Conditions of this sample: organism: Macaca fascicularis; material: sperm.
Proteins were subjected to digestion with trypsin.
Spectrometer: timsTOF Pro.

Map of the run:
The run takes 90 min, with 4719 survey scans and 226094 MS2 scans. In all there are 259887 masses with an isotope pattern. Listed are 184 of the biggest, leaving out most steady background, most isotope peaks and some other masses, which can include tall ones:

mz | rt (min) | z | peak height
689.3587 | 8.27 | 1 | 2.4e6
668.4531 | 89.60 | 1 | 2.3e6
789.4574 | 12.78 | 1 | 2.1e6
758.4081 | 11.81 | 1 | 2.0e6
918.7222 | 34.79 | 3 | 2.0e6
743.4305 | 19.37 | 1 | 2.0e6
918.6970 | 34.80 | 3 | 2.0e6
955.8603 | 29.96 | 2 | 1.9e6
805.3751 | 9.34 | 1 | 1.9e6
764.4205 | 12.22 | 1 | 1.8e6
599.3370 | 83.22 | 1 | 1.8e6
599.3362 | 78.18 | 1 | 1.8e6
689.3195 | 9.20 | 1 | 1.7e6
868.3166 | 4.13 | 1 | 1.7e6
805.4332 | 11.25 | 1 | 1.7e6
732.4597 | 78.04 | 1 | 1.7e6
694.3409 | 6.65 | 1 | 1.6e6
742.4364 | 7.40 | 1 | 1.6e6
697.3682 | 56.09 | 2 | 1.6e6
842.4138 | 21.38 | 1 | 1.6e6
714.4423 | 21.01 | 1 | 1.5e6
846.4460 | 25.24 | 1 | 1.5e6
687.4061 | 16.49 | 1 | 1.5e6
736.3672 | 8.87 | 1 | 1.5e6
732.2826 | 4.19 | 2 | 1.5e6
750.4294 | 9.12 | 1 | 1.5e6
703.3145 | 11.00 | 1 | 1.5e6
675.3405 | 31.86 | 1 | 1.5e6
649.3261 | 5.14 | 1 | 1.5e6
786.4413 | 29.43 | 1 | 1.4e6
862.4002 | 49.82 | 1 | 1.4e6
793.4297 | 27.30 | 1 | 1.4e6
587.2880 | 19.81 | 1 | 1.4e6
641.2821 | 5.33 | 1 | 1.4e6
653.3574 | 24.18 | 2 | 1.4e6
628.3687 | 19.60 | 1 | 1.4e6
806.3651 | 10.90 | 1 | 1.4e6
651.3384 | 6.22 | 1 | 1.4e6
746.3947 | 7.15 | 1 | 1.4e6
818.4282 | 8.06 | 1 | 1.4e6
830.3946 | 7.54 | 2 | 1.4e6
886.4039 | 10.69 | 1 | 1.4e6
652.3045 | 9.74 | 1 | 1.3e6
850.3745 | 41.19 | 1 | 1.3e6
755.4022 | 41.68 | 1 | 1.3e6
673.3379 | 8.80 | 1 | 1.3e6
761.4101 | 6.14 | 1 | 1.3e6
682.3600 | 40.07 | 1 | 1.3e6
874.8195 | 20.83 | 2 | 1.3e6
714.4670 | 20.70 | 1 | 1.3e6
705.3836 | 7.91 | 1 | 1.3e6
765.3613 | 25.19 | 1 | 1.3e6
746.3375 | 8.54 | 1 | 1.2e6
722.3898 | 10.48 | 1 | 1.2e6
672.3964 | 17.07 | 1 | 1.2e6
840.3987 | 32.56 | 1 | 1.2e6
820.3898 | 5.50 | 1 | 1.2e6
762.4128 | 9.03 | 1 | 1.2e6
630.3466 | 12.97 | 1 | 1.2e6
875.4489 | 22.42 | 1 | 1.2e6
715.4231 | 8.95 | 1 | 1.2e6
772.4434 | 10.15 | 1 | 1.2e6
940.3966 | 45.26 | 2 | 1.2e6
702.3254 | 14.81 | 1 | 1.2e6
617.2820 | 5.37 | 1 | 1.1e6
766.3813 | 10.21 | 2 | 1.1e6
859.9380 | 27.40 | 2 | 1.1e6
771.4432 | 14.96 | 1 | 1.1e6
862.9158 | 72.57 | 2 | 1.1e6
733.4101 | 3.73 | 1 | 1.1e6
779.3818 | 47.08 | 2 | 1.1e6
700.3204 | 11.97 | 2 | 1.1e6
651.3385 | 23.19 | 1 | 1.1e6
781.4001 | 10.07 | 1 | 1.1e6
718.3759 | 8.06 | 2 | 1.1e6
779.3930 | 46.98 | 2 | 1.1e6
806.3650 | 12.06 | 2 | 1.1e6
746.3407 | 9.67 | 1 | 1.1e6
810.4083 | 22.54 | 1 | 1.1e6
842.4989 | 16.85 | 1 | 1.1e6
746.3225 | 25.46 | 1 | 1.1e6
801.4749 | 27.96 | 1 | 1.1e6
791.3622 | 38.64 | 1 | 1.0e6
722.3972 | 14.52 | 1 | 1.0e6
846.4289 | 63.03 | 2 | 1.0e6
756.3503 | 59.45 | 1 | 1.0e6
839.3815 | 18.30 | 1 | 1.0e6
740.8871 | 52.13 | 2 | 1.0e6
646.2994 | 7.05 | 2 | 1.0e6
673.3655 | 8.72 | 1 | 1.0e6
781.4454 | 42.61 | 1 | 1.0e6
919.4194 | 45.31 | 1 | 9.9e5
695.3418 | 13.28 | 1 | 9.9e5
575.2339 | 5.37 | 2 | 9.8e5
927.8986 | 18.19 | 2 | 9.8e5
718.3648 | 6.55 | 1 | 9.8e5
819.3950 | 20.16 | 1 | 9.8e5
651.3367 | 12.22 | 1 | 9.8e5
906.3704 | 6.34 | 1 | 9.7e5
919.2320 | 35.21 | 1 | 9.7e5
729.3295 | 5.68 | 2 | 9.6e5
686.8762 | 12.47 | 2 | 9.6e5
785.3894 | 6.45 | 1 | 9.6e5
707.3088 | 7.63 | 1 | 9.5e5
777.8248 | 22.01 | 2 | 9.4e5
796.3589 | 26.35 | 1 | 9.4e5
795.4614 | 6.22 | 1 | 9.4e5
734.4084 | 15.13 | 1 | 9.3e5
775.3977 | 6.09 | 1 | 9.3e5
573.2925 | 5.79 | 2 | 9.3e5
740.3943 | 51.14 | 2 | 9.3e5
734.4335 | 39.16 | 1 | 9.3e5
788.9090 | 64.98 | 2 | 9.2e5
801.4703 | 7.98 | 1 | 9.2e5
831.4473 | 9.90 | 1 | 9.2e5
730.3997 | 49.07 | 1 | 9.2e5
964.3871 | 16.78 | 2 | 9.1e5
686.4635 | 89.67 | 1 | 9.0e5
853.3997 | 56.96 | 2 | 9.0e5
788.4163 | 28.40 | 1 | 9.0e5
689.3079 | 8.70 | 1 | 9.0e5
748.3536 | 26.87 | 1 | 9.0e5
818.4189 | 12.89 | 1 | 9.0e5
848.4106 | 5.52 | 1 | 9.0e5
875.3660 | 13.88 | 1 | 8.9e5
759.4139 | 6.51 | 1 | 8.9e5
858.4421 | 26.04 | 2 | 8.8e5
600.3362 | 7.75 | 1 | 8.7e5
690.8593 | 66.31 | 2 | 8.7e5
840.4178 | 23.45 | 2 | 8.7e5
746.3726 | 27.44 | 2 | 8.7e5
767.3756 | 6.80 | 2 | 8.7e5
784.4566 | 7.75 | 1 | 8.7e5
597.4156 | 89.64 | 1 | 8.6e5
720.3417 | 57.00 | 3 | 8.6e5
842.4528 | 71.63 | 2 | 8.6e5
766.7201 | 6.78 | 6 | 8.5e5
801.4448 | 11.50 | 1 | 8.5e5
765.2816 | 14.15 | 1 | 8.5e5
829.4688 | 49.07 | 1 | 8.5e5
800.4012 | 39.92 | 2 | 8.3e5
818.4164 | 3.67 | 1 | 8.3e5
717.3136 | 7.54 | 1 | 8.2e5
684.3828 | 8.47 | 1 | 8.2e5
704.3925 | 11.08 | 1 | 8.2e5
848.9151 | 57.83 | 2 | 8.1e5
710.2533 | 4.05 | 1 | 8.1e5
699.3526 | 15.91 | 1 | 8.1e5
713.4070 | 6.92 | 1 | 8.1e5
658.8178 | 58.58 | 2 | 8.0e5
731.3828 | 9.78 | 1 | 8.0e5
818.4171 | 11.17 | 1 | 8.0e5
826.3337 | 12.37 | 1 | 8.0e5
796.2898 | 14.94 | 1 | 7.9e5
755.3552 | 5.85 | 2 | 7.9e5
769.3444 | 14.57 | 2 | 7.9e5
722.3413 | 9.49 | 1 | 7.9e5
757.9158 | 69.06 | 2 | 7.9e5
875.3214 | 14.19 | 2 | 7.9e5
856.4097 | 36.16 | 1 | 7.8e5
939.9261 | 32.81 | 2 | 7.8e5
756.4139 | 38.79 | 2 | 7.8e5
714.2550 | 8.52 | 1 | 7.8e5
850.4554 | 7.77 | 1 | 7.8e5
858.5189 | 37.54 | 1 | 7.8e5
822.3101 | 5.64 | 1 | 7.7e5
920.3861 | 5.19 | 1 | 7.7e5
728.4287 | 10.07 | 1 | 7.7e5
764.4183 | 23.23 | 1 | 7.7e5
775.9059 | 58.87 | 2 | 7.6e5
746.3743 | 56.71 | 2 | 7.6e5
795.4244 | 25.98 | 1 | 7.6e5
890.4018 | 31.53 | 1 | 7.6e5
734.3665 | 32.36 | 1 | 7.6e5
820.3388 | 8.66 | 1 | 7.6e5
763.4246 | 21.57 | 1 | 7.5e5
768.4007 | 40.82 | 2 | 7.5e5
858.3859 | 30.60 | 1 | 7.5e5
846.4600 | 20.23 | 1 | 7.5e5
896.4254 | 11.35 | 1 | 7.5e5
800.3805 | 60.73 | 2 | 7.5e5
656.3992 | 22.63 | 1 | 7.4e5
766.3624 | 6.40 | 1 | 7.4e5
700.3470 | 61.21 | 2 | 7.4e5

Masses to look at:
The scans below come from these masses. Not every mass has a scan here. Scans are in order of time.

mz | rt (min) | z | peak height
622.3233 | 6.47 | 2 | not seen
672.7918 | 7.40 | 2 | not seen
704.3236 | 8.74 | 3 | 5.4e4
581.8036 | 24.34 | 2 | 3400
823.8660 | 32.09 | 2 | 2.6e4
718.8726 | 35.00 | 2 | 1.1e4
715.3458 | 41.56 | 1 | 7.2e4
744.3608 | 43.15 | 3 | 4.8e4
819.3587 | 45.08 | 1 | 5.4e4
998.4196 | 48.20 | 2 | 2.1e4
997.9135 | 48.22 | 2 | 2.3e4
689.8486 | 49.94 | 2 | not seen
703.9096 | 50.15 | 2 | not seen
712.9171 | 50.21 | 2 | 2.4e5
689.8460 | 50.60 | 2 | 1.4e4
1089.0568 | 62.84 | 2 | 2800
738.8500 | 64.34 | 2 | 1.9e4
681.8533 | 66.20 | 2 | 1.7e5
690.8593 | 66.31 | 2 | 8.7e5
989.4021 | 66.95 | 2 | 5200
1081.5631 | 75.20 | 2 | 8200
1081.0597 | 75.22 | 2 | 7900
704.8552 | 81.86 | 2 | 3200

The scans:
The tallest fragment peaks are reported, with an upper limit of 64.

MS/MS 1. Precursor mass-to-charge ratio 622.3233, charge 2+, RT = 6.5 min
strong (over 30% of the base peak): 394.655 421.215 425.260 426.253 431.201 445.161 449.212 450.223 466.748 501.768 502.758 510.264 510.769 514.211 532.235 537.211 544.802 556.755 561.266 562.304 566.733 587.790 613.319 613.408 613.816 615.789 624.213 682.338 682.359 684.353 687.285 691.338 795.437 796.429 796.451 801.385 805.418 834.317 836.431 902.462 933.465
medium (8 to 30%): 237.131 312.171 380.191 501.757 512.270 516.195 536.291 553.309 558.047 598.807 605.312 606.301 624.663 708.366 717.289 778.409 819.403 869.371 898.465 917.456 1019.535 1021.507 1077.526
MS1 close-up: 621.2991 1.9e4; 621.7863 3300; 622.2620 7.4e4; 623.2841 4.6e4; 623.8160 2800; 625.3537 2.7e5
Candidate peptides:
1. (pyro)-QISHLEQLHR | 99%
Ion assignments: 380.191 [internal HLE], 421.215 [a4+], 425.260 [y3+], 431.201 [b4-H2O+], 449.212 [b4+], 466.748 [b8++], 501.757 [y8-NH3++], 510.264 [y8++], 536.291 [y4-NH3+], 562.304 [b5+], 613.319 [precursor-H2O++], 613.816 [precursor-NH3++], 682.359 [y5+], 691.338 [b6+], 778.409 [y6-NH3+], 795.437 [y6+], 801.385 [b7-H2O+], 819.403 [b7+], 1019.535 [y8+]

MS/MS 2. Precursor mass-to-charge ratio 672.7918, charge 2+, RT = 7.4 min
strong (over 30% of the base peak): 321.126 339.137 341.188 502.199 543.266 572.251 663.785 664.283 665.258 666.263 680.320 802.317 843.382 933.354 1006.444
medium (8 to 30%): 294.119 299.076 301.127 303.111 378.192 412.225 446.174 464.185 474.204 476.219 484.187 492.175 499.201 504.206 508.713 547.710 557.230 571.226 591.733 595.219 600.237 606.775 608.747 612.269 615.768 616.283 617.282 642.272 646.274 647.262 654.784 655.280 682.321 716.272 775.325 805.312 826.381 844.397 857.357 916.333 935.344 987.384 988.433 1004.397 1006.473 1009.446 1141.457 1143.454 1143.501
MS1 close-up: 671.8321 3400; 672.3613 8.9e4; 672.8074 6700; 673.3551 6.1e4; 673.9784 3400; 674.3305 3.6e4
Candidate peptides:
1. NSHYYHMAHGK | 99%
Ion assignments: 301.127 [internal HY], 321.126 [b3-H2O+], 339.137 [b3+], 341.188 [y3+], 412.225 [y4+], 464.185 [internal HYY], 474.204 [a4+], 484.187 [b4-H2O+], 502.199 [b4+], 543.266 [y5+], 571.226 [b9++], 572.251 [y9++], 615.768 [y10++], 663.785 [precursor-H2O++], 664.283 [precursor-NH3++], 665.258 [b5+], 680.320 [y6+], 802.317 [b6+], 843.382 [y7+], 916.333 [b7-NH3+], 933.354 [b7+], 1004.397 [b8+], 1006.444 [y8+], 1141.457 [b9+], 1143.501 [y9+]

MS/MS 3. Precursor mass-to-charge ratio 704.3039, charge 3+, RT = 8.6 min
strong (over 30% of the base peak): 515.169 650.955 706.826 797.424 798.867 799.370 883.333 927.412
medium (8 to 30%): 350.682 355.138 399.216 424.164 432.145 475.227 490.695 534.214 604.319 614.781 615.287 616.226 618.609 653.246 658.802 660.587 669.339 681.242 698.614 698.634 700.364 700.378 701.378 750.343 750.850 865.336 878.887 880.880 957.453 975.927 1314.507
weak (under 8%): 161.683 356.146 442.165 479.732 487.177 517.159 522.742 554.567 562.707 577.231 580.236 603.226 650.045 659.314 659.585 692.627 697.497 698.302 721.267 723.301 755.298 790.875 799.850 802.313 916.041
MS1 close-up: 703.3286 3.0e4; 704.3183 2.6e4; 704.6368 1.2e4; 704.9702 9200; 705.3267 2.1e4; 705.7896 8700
Candidate peptides:
1. C(cam)PPC(cam)PSPSPSSC(cam)PPKPC(cam)AK | 99%
Ion assignments: 355.138 [b3+], 399.216 [y7++], 475.227 [y4+], 487.177 [a4+], 515.169 [b4+], 522.742 [y9++], 614.781 [y11++], 618.609 [y17+++], 650.955 [y18+++], 681.242 [b6-H2O+], 698.302 [precursor-H2O+++], 698.634 [precursor-NH3+++], 700.378 [y6+], 706.826 [y13++], 750.343 [y14++], 750.850 [y14++ isotope], 797.424 [y7+], 798.867 [y15++], 799.370 [y15++ isotope], 878.887 [y16++], 883.333 [b8+], 927.412 [y17++], 957.453 [y8+], 975.927 [y18++]

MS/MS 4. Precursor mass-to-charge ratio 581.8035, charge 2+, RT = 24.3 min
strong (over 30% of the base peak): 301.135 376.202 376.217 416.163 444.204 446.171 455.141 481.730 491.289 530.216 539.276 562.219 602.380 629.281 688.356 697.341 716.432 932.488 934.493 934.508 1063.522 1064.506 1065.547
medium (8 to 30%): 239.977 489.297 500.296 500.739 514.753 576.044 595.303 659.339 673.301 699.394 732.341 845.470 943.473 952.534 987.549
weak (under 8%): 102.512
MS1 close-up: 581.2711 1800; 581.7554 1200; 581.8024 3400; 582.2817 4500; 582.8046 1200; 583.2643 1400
Candidate peptides:
1. VMSENILTGAK | 99%
Ion assignments: 376.217 [y4+], 444.204 [internal SENI], 489.297 [y5+], 602.380 [y6+], 699.394 [y7-NH3+], 716.432 [y7+], 845.470 [y8+], 932.488 [y9+], 1063.522 [y10+]

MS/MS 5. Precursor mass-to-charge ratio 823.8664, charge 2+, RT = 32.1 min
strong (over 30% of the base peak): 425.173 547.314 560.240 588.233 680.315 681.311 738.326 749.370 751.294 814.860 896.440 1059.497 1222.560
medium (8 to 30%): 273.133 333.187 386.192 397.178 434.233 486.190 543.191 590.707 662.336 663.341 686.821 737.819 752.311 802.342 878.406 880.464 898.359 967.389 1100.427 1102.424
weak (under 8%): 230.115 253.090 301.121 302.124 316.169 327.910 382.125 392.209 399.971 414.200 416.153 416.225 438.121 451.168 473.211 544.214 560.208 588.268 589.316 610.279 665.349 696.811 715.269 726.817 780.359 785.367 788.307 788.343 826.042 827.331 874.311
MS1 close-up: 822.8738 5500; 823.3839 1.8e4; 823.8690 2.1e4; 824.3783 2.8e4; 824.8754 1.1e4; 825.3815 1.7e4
Candidate peptides:
1. ATDHYYFSDLTTGR | 99%
Ion assignments: 253.090 [internal DH], 333.187 [y3+], 397.178 [a4+], 416.153 [internal DHY], 416.225 [y4-H2O+], 425.173 [b4+], 434.233 [y4+], 547.314 [y5+], 560.240 [a5+], 588.233 [b5+], 662.336 [y6+], 680.315 [y11++], 737.819 [y12++], 749.370 [y7+], 751.294 [b6+], 788.343 [y13++], 814.860 [precursor-H2O++], 896.440 [y8+], 898.359 [b7+], 967.389 [b8-H2O+], 1059.497 [y9+], 1100.427 [b9+], 1222.560 [y10+]

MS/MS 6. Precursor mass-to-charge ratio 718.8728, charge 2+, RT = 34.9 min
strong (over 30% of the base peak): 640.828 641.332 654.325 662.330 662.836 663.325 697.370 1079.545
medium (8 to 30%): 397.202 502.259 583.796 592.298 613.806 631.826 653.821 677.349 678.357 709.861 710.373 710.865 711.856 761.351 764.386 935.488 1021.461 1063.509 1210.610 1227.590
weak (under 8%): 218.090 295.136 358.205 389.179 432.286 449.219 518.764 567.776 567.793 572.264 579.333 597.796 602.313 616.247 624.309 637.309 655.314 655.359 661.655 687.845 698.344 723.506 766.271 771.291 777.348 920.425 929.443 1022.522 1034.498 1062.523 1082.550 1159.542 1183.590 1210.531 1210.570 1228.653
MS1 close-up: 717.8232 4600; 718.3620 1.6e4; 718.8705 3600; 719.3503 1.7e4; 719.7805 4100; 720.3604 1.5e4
Candidate peptides:
1. IPFGSK(carb)SNMATLK | 90%
Ion assignments: 358.205 [b3+], 389.179 [internal PFGS], 432.286 [y4+], 502.259 [b5+], 613.806 [y11++], 637.309 [b12-NH3++], 653.821 [y12-NH3++], 654.325 [y12-NH3++ isotope], 655.359 [b6-H2O+], 662.330 [y12++], 662.836 [y12++ isotope], 677.349 [y6+], 709.861 [precursor-H2O++], 710.373 [precursor-NH3++], 764.386 [y7+], 935.488 [y8+], 1022.522 [y9+], 1062.523 [y10-NH3+], 1079.545 [y10+], 1159.542 [b11-H2O+]

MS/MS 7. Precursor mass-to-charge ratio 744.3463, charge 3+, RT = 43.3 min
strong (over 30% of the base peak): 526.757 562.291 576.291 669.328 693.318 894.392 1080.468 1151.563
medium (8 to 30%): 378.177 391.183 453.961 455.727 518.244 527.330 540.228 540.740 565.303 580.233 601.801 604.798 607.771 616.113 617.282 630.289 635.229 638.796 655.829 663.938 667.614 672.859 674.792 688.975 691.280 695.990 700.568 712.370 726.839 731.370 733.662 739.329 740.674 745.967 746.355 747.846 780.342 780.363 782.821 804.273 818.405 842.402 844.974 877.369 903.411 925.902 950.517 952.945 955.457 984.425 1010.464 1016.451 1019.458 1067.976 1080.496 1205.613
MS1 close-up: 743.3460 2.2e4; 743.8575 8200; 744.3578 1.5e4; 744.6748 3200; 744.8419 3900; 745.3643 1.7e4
Candidate peptides:
1. KGELHFENPVWNSISDC(cam)AK | 99%
Ion assignments: 378.177 [y3+], 518.244 [b9-NH3++], 526.757 [b9++], 540.740 [y9++], 565.303 [b5+], 576.291 [b10++], 580.233 [y5+], 630.289 [y11-NH3++], 638.796 [y11++], 669.328 [b11++], 693.318 [y6+], 712.370 [b6+], 780.342 [y7+], 877.369 [y8-NH3+], 894.392 [y8+], 955.457 [b8+], 1080.468 [y9+], 1151.563 [b10+]

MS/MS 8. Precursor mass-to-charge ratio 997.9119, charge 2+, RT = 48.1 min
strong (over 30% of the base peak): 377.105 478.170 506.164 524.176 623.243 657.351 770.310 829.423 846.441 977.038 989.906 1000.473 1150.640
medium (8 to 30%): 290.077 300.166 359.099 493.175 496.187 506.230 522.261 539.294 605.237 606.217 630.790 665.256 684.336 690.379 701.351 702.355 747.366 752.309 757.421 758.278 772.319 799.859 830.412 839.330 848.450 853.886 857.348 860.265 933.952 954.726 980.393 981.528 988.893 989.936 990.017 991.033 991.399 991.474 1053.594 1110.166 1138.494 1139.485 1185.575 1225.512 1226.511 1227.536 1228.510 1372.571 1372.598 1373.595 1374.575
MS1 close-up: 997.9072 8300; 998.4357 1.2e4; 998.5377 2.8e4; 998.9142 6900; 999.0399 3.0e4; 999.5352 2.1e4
Candidate peptides:
1. C(cam)ESFVFSGC(cam)DGNLNNFK | 90%
Ion assignments: 290.077 [b2+], 359.099 [b3-H2O+], 377.105 [b3+], 506.164 [b4-H2O+], 522.261 [y4+], 524.176 [b4+], 605.237 [b5-H2O+], 623.243 [b5+], 752.309 [b6-H2O+], 770.310 [b6+], 839.330 [b7-H2O+], 857.348 [b7+], 988.893 [precursor-H2O++], 1138.494 [y10+], 1225.512 [y11+], 1226.511 [y11+ isotope], 1372.598 [y12+], 1373.595 [y12+ isotope]

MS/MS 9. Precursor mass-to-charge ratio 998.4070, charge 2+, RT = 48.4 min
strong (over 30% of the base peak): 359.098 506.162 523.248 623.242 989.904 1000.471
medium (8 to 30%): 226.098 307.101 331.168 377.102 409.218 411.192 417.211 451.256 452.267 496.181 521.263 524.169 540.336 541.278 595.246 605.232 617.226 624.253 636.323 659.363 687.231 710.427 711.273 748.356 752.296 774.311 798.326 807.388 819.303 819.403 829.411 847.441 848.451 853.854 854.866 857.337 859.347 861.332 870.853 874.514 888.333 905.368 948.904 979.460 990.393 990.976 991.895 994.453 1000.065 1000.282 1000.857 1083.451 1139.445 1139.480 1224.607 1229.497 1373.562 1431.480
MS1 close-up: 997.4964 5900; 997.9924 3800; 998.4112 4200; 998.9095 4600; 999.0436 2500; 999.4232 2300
Candidate peptides:
1. C(cam)ESFVFSGC(cam)DGNLN(deam)NFK | 50%
2. C(cam)ESFVFSGC(cam)DGNLNN(deam)FK | 30%
Localization is not certain.
Ion assignments, taking the likeliest candidate: 359.098 [b3-H2O+], 377.102 [b3+], 496.181 [a4+], 506.162 [b4-H2O+], 523.248 [y4+], 524.169 [b4+], 595.246 [a5+], 605.232 [b5-H2O+], 623.242 [b5+], 636.323 [y5+], 752.296 [b6-H2O+], 807.388 [y7+], 853.854 [y15++], 857.337 [b7+], 989.904 [precursor-NH3++], 1139.480 [y10+], 1373.562 [y12+]

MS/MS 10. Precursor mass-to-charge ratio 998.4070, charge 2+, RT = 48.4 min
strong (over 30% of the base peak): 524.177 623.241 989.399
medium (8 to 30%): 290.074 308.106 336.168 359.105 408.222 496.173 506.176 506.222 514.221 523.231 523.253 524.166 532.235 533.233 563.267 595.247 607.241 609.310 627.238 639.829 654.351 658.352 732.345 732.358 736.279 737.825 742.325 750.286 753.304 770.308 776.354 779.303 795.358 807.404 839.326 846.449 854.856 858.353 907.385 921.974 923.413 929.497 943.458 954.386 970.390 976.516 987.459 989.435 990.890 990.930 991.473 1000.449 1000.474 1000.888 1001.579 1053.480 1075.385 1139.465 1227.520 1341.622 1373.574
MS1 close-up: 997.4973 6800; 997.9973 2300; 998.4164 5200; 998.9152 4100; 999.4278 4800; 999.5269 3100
Compared with scan 8, the neutral mass is about 0.99 Da heavier. Shared peaks include that scan's b2+, b4+, b5+ and b6+. Moved by the same mass: that scan's y4+ to 523.253, y10+ to 1139.465, y12+ to 1373.574.
Candidate peptides:
1. C(cam)ESFVFSGC(cam)DGNLN(deam)NFK | 75%
2. C(cam)ESFVFSGC(cam)DGNLNN(deam)FK | 5%
3. C(cam)ESFVFSGC(cam)DGN(deam)LNNFK | 5%
Localization is not certain.
Ion assignments, taking the likeliest candidate: 290.074 [b2+], 359.105 [b3-H2O+], 408.222 [y3+], 506.176 [b4-H2O+], 506.222 [y4-NH3+], 523.253 [y4+], 524.177 [b4+], 595.247 [a5+], 623.241 [b5+], 770.308 [b6+], 807.404 [y7+], 839.326 [b7-H2O+], 989.399 [precursor-H2O++], 1139.465 [y10+], 1373.574 [y12+]

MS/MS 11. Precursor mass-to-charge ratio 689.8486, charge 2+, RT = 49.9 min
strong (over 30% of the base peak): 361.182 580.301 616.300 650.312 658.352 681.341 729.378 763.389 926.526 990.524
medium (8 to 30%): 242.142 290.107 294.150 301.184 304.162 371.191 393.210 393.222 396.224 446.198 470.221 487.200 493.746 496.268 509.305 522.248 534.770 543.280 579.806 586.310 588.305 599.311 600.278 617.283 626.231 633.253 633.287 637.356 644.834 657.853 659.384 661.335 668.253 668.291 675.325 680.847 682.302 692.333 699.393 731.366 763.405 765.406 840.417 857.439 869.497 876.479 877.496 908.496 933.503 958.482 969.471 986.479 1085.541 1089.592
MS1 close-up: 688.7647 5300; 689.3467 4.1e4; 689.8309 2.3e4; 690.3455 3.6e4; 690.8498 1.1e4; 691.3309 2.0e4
Candidate peptides:
1. GYS(-h2o)VGGLLQEVM(ox)K | 90%
Ion assignments: 290.107 [b3+], 294.150 [y2+], 371.191 [internal LQE], 393.222 [y3+], 446.198 [b5+], 522.248 [y4+], 579.806 [y11++], 586.310 [y5-CH4SO+], 588.305 [a7+], 616.300 [b7+], 633.287 [y5-NH3+], 650.312 [y5+], 657.853 [precursor-CH4SO++], 661.335 [y12++], 680.847 [precursor-H2O++], 681.341 [precursor-NH3++], 699.393 [y6-CH4SO+], 729.378 [b8+], 763.405 [y6+], 840.417 [b9-NH3+], 857.439 [b9+], 869.497 [y8-CH4SO+], 876.479 [y7+], 926.526 [y9-CH4SO+], 933.503 [y8+], 969.471 [b10-NH3+], 986.479 [b10+], 990.524 [y9+], 1085.541 [b11+], 1089.592 [y10+]

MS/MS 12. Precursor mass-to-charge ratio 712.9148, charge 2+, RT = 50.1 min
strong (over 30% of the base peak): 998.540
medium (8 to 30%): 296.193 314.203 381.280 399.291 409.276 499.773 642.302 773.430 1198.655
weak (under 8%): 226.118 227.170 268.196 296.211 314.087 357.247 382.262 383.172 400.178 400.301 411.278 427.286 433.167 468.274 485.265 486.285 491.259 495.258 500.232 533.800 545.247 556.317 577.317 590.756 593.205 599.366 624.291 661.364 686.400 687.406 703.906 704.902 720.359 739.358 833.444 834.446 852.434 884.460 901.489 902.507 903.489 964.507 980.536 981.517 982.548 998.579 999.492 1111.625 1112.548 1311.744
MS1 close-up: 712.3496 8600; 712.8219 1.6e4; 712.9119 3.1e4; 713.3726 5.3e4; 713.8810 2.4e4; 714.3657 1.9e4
Candidate peptides:
1. ILSIPQSSLEPLK | 99%
Ion assignments: 226.118 [internal PQ], 227.170 [b2+], 296.193 [b3-H2O+], 314.203 [b3+], 357.247 [y3+], 399.291 [a4+], 400.178 [internal PQSS], 409.276 [b4-H2O+], 427.286 [b4+], 468.274 [y4-H2O+], 486.285 [y4+], 491.259 [y9-NH3++], 499.773 [y9++], 556.317 [y10++], 599.366 [y5+], 642.302 [internal PQSSLE], 686.400 [y6+], 703.906 [precursor-H2O++], 773.430 [y7+], 884.460 [y8-NH3+], 901.489 [y8+], 980.536 [y9-H2O+], 981.517 [y9-NH3+], 998.540 [y9+], 1111.625 [y10+], 1198.655 [y11+], 1311.744 [y12+]

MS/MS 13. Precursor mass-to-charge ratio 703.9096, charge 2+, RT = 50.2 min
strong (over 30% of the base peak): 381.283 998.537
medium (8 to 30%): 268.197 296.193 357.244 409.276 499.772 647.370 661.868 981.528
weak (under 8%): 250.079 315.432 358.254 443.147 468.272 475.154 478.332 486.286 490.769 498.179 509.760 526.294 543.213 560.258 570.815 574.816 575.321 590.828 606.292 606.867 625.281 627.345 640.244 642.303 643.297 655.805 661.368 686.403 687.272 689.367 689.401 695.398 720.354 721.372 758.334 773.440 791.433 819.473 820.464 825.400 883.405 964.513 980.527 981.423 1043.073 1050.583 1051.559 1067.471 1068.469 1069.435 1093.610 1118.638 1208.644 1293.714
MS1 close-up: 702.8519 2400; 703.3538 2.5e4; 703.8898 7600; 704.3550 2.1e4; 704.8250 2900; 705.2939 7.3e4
Against scan 12, the neutral mass is about 18.01 Da lighter. The peaks in common include that scan's y3+, y4+, y6+, y7+, y9+ and y9++. Shifted by that mass: scan 12's b3+ to 296.193, b4+ to 409.276, y12+ to 1293.714.
Candidate peptides:
1. ILS(-h2o)IPQSSLEPLK | 80%
Ion assignments: 268.197 [a3+], 296.193 [b3+], 357.244 [y3+], 381.283 [a4+], 409.276 [b4+], 468.272 [y4-H2O+], 486.286 [y4+], 490.769 [y9-H2O++], 499.772 [y9++], 590.828 [y11++], 642.303 [internal PQSSLE], 647.370 [y12++], 686.403 [y6+], 695.398 [precursor-NH3++], 773.440 [y7+], 791.433 [b8-NH3+], 980.527 [y9-H2O+], 981.528 [y9-NH3+], 998.537 [y9+], 1050.583 [b10+], 1093.610 [y10-H2O+], 1293.714 [y12+]

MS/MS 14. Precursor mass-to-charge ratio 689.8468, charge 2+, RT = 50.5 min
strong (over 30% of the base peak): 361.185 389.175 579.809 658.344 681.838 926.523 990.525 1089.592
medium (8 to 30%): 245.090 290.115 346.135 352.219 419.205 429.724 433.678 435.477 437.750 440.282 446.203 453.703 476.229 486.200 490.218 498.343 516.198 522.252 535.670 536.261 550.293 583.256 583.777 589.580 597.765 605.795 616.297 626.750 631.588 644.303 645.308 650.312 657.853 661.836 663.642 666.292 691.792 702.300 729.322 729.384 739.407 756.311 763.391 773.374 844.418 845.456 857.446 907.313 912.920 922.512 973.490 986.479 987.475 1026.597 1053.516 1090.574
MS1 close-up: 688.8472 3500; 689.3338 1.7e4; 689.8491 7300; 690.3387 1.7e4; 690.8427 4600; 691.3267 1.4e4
Same precursor as scan 11. Shared peaks include that scan's b9+, b10+, y4+, y5+, y6+, y9+, y10+ and y11++.
Candidate peptides:
1. GYS(-h2o)VGGLLQEVM(ox)K | 90%
Ion assignments: 290.115 [b3+], 361.185 [a4+], 389.175 [b4+], 446.203 [b5+], 522.252 [y4+], 579.809 [y11++], 616.297 [b7+], 650.312 [y5+], 657.853 [precursor-CH4SO++], 729.384 [b8+], 763.391 [y6+], 857.446 [b9+], 926.523 [y9-CH4SO+], 973.490 [y9-NH3+], 986.479 [b10+], 987.475 [b10+ isotope], 990.525 [y9+], 1089.592 [y10+]

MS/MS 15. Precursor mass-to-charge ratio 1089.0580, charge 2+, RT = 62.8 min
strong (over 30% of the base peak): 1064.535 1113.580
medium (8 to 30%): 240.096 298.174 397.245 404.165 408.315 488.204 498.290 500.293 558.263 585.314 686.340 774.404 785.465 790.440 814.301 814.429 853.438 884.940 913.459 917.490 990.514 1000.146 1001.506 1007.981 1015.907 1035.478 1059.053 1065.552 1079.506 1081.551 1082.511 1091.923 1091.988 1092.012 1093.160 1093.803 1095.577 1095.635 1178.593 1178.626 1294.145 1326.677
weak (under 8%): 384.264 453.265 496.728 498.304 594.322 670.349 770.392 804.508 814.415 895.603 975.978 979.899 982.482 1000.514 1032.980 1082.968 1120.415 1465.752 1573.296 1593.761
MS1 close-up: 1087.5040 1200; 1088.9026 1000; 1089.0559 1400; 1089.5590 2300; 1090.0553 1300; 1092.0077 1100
Candidate peptides:
1. TPVLSSQTWLPNPVVYM(ox)TK | 90%
Ion assignments: 298.174 [b3+], 397.245 [internal PVLS], 498.290 [b5+], 558.263 [y4+], 585.314 [b6+], 670.349 [internal PNPVVY], 814.429 [b8+], 853.438 [y7+], 982.482 [b9-H2O+], 1000.514 [b9+], 1064.535 [y9+], 1095.577 [b10-H2O+], 1113.580 [b10+]

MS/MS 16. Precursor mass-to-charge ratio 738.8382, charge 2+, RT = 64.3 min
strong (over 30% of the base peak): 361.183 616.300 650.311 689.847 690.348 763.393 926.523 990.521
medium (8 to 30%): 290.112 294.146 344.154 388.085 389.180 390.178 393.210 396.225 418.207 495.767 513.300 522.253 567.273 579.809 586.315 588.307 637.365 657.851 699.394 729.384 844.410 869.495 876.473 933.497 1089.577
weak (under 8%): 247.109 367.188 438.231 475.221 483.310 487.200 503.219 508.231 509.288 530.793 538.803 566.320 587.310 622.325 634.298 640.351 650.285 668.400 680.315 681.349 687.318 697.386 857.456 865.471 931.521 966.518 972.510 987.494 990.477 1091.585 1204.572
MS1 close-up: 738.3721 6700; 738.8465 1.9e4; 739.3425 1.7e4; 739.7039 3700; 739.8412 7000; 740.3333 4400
Compared with scan 11, this peptide measures about 97.98 Da heavier. Shared peaks include scan 11's y2+, y4+, y5+, y6+, y7+, y8+, y9+ and y10+. Shifted by that mass: that scan's b3+ to 388.085.
Candidate peptides:
1. GYS(ph)VGGLLQEVM(ox)K | 99%
Ion assignments: 247.109 [internal VM(ox)], 290.112 [b3-H3PO4+], 294.146 [y2+], 388.085 [b3+], 389.180 [b4-H3PO4+], 393.210 [y3+], 495.767 [y9++], 503.219 [b6-H3PO4+], 522.253 [y4+], 579.809 [y11-H3PO4++], 586.315 [y5-CH4SO+], 616.300 [b7-H3PO4+], 650.311 [y5+], 689.847 [precursor-H3PO4++], 690.348 [precursor-H3PO4++ isotope], 699.394 [y6-CH4SO+], 729.384 [b8-H3PO4+], 763.393 [y6+], 857.456 [b9-H3PO4+], 869.495 [y8-CH4SO+], 876.473 [y7+], 926.523 [y9-CH4SO+], 933.497 [y8+], 972.510 [y9-H2O+], 990.521 [y9+], 1089.577 [y10+]

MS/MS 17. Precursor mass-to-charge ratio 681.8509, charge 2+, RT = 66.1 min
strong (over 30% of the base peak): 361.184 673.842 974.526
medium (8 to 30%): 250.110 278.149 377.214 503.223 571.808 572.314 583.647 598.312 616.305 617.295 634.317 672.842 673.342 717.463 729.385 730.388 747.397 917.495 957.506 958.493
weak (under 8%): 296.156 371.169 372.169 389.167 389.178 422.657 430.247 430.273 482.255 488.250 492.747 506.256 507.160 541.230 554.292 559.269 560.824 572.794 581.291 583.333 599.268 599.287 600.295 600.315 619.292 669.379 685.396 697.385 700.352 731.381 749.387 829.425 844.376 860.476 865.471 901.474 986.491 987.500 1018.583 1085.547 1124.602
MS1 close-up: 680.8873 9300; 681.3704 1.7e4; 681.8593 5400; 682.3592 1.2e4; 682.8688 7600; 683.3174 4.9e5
Relative to scan 14, this peptide measures about 15.99 Da lighter. The peaks in common include scan 14's b4+, b7+, b8+ and b10+. Shifted by that mass, divided by the ion's charge: that scan's y4+ to 506.256, y5+ to 634.317, y6+ to 747.397, y9+ to 974.526, y11++ to 571.808.
Candidate peptides:
1. GYS(-h2o)VGGLLQEVMK | 90%
Ion assignments: 278.149 [y2+], 361.184 [a4+], 371.169 [b4-H2O+], 377.214 [y3+], 389.178 [b4+], 488.250 [y4-H2O+], 503.223 [b6+], 506.256 [y4+], 571.808 [y11++], 616.305 [b7+], 617.295 [y5-NH3+], 634.317 [y5+], 672.842 [precursor-H2O++], 673.342 [precursor-NH3++], 729.385 [b8+], 730.388 [y6-NH3+], 747.397 [y6+], 860.476 [y7+], 917.495 [y8+], 957.506 [y9-NH3+], 958.493 [a10+], 974.526 [y9+], 986.491 [b10+], 1085.547 [b11+], 1124.602 [y11-H2O+]

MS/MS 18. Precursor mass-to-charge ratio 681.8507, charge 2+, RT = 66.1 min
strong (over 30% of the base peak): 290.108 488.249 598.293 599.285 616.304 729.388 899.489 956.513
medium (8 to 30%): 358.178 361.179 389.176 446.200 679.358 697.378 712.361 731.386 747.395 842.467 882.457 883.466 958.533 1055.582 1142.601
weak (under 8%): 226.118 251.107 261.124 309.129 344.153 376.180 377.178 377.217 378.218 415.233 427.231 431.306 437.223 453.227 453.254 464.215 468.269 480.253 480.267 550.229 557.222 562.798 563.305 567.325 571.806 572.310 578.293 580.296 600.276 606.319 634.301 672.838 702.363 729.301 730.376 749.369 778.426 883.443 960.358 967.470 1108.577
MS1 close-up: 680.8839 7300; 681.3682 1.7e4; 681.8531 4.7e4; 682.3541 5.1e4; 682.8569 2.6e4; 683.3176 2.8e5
Candidate peptides:
1. GYSVGGLLQE(-h2o)VMK | 90%
Ion assignments: 261.124 [y2-NH3+], 290.108 [b3-H2O+], 377.217 [y3+], 389.176 [b4-H2O+], 446.200 [b5-H2O+], 464.215 [b5+], 488.249 [y4+], 562.798 [y11-H2O++], 571.806 [y11++], 572.310 [y11++ isotope], 598.293 [y5-H2O+], 599.285 [y5-NH3+], 616.304 [y5+], 672.838 [precursor-H2O++], 712.361 [y6-NH3+], 729.388 [y6+], 747.395 [b8+], 842.467 [y7+], 882.457 [y8-NH3+], 899.489 [y8+], 956.513 [y9+], 1055.582 [y10+], 1142.601 [y11+]

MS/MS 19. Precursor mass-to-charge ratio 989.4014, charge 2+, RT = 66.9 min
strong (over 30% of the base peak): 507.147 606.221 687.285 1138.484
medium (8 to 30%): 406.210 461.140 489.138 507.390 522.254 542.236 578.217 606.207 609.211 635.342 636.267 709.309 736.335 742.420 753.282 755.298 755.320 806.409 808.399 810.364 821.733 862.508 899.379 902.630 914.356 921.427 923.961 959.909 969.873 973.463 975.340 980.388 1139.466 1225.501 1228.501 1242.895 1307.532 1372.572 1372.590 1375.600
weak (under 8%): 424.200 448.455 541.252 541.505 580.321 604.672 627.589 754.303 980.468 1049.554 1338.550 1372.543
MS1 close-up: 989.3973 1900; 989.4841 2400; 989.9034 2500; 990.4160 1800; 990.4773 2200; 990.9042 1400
Candidate peptides:
1. C(pyrocam)ESFVFSGC(cam)DGNLNNFK | 35%
Ion assignments: 489.138 [b4-H2O+], 507.147 [b4+], 522.254 [y4+], 606.221 [b5+], 635.342 [y5+], 736.335 [y13++], 753.282 [b6+], 806.409 [y7+], 921.427 [y8+], 980.388 [precursor-H2O++], 1138.484 [y10+], 1225.501 [y11+], 1372.590 [y12+]

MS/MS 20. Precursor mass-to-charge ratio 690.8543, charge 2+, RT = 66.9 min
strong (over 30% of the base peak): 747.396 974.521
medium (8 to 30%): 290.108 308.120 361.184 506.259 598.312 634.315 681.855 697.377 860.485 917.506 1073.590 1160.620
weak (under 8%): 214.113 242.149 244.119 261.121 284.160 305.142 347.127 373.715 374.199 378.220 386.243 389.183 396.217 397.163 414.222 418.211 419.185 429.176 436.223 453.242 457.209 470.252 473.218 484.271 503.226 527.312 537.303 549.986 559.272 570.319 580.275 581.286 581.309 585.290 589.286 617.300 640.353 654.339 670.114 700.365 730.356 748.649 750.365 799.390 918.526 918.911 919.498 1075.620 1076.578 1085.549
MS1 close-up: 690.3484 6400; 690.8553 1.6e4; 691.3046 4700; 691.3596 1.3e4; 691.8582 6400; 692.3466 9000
Compared with scan 17, the neutral mass is about 18.01 Da heavier. Recurring here: that scan's y4+, y7+, y8+ and y9+. Shifted by that mass: scan 17's b7+ to 634.315, b8+ to 747.396.
Candidate peptides:
1. GYSVGGLLQEVMK | 99%
Ion assignments: 242.149 [internal LQ], 261.121 [y2-NH3+], 290.108 [b3-H2O+], 308.120 [b3+], 374.199 [y6++], 389.183 [b4-H2O+], 484.271 [internal LLQE], 503.226 [b6-H2O+], 506.259 [y4+], 537.303 [y10++], 634.315 [b7+], 681.855 [precursor-H2O++], 747.396 [b8+], 860.485 [y7+], 917.506 [y8+], 974.521 [y9+], 1073.590 [y10+], 1085.549 [b11-H2O+], 1160.620 [y11+]

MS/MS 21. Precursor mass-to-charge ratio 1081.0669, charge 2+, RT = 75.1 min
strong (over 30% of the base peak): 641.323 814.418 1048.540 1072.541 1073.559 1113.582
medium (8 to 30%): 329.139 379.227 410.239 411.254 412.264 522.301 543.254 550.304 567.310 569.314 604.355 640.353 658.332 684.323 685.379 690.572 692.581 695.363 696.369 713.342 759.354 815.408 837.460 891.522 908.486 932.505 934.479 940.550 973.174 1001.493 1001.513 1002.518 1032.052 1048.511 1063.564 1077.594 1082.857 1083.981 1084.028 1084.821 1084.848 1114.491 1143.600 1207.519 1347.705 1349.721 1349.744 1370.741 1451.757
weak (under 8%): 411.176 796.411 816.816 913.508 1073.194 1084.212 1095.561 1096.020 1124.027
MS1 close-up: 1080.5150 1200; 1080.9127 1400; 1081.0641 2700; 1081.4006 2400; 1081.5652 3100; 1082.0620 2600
Relative to scan 15, the neutral mass is about 15.98 Da lighter. The peaks in common include that scan's b8+ and b10+. Moved by the same mass: that scan's y7+ to 837.460, y9+ to 1048.540.
Candidate peptides:
1. TPVLSSQTWLPNPVVYMTK | 90%
Ion assignments: 410.239 [internal NPVV], 411.254 [b4+], 567.310 [b6-H2O+], 641.323 [y5+], 695.363 [b7-H2O+], 696.369 [b7-NH3+], 796.411 [b8-H2O+], 814.418 [b8+], 837.460 [y7+], 932.505 [y16++], 934.479 [y8-NH3+], 1048.540 [y9+], 1072.541 [precursor-NH3++], 1095.561 [b10-H2O+], 1113.582 [b10+], 1143.600 [y10-H2O+], 1347.705 [y11+]

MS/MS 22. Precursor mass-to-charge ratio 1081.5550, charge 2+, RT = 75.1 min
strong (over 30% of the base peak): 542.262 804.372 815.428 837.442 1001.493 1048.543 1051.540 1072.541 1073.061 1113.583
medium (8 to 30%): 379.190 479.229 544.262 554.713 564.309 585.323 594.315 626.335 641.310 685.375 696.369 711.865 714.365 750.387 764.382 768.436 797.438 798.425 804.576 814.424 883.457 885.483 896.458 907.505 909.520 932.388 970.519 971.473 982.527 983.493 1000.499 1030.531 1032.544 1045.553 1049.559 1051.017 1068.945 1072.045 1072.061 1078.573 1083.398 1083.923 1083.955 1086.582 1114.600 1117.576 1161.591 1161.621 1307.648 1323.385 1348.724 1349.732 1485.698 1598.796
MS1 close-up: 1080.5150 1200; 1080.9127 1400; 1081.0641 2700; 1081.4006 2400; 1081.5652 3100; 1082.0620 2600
Candidate peptides:
1. TPVLSSQ(deam)TWLPNPVVYMTK | 60%
2. TPVLSSQTWLPNPVVYMTK as its M+1 isotope | 10%
The 1 Da shift has two readings: isotope or deamidation.
Ion assignments, taking the likeliest candidate: 542.262 [y4+], 585.323 [b6+], 696.369 [b7-H2O+], 714.365 [b7+], 815.428 [b8+], 837.442 [y7+], 982.527 [y17++], 983.493 [b9-H2O+], 1001.493 [b9+], 1030.531 [y9-H2O+], 1048.543 [y9+], 1072.541 [precursor-H2O++], 1073.061 [precursor-NH3++], 1086.582 [a10+], 1114.600 [b10+], 1161.621 [y10+], 1307.648 [b12-H2O+]

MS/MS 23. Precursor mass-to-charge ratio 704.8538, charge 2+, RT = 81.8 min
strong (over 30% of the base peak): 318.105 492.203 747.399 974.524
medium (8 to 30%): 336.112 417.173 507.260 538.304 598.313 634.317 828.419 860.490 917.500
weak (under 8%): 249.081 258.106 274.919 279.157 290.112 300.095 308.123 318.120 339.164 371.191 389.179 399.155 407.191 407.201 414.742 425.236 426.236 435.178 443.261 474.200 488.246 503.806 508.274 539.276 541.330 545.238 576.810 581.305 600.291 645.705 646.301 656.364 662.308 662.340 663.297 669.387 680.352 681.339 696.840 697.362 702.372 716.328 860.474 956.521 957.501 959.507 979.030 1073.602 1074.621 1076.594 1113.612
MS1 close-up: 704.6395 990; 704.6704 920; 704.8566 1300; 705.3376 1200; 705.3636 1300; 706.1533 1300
Relative to scan 20, this peptide measures about 28.00 Da heavier. Recurring here: that scan's y7+, y8+, y9+ and y10+. Moved by the same mass: that scan's b3+ to 336.112, b7+ to 662.308.
Candidate peptides:
1. (fo)-GYSVGGLLQEVMK | 90%
Ion assignments: 249.081 [b2+], 258.106 [internal QE], 308.123 [a3+], 318.105 [b3-H2O+], 336.112 [b3+], 371.191 [internal LQE], 407.191 [internal YSVG], 417.173 [b4-H2O+], 488.246 [y4-H2O+], 492.203 [b5+], 634.317 [y5+], 662.308 [b7+], 662.340 [y12++], 747.399 [y6+], 860.490 [y7+], 917.500 [y8+], 956.521 [y9-H2O+], 957.501 [y9-NH3+], 974.524 [y9+], 1073.602 [y10+]

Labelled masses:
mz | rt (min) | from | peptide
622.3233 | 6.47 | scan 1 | (pyro)-QISHLEQLHR
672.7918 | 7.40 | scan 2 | NSHYYHMAHGK
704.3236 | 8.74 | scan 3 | C(cam)PPC(cam)PSPSPSSC(cam)PPKPC(cam)AK
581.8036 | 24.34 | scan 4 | VMSENILTGAK
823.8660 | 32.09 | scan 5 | ATDHYYFSDLTTGR
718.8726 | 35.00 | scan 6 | IPFGSK(carb)SNMATLK
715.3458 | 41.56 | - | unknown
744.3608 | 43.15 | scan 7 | KGELHFENPVWNSISDC(cam)AK
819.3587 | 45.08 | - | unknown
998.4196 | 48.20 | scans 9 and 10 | C(cam)ESFVFSGC(cam)DGNLN(deam)NFK (site uncertain)
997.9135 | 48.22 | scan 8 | C(cam)ESFVFSGC(cam)DGNLNNFK
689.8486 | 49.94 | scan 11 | GYS(-h2o)VGGLLQEVM(ox)K
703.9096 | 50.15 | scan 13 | ILS(-h2o)IPQSSLEPLK (uncertain)
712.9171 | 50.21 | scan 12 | ILSIPQSSLEPLK
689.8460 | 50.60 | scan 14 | GYS(-h2o)VGGLLQEVM(ox)K
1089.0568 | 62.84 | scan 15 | TPVLSSQTWLPNPVVYM(ox)TK
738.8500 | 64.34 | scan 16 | GYS(ph)VGGLLQEVM(ox)K
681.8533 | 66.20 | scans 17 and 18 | GYSVGGLLQE(-h2o)VMK
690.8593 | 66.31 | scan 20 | GYSVGGLLQEVMK
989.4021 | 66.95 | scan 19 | C(pyrocam)ESFVFSGC(cam)DGNLNNFK (only a guess)
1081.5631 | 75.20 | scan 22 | TPVLSSQ(deam)TWLPNPVVYMTK (uncertain)
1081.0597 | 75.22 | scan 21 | TPVLSSQTWLPNPVVYMTK
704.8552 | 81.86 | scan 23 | (fo)-GYSVGGLLQEVMK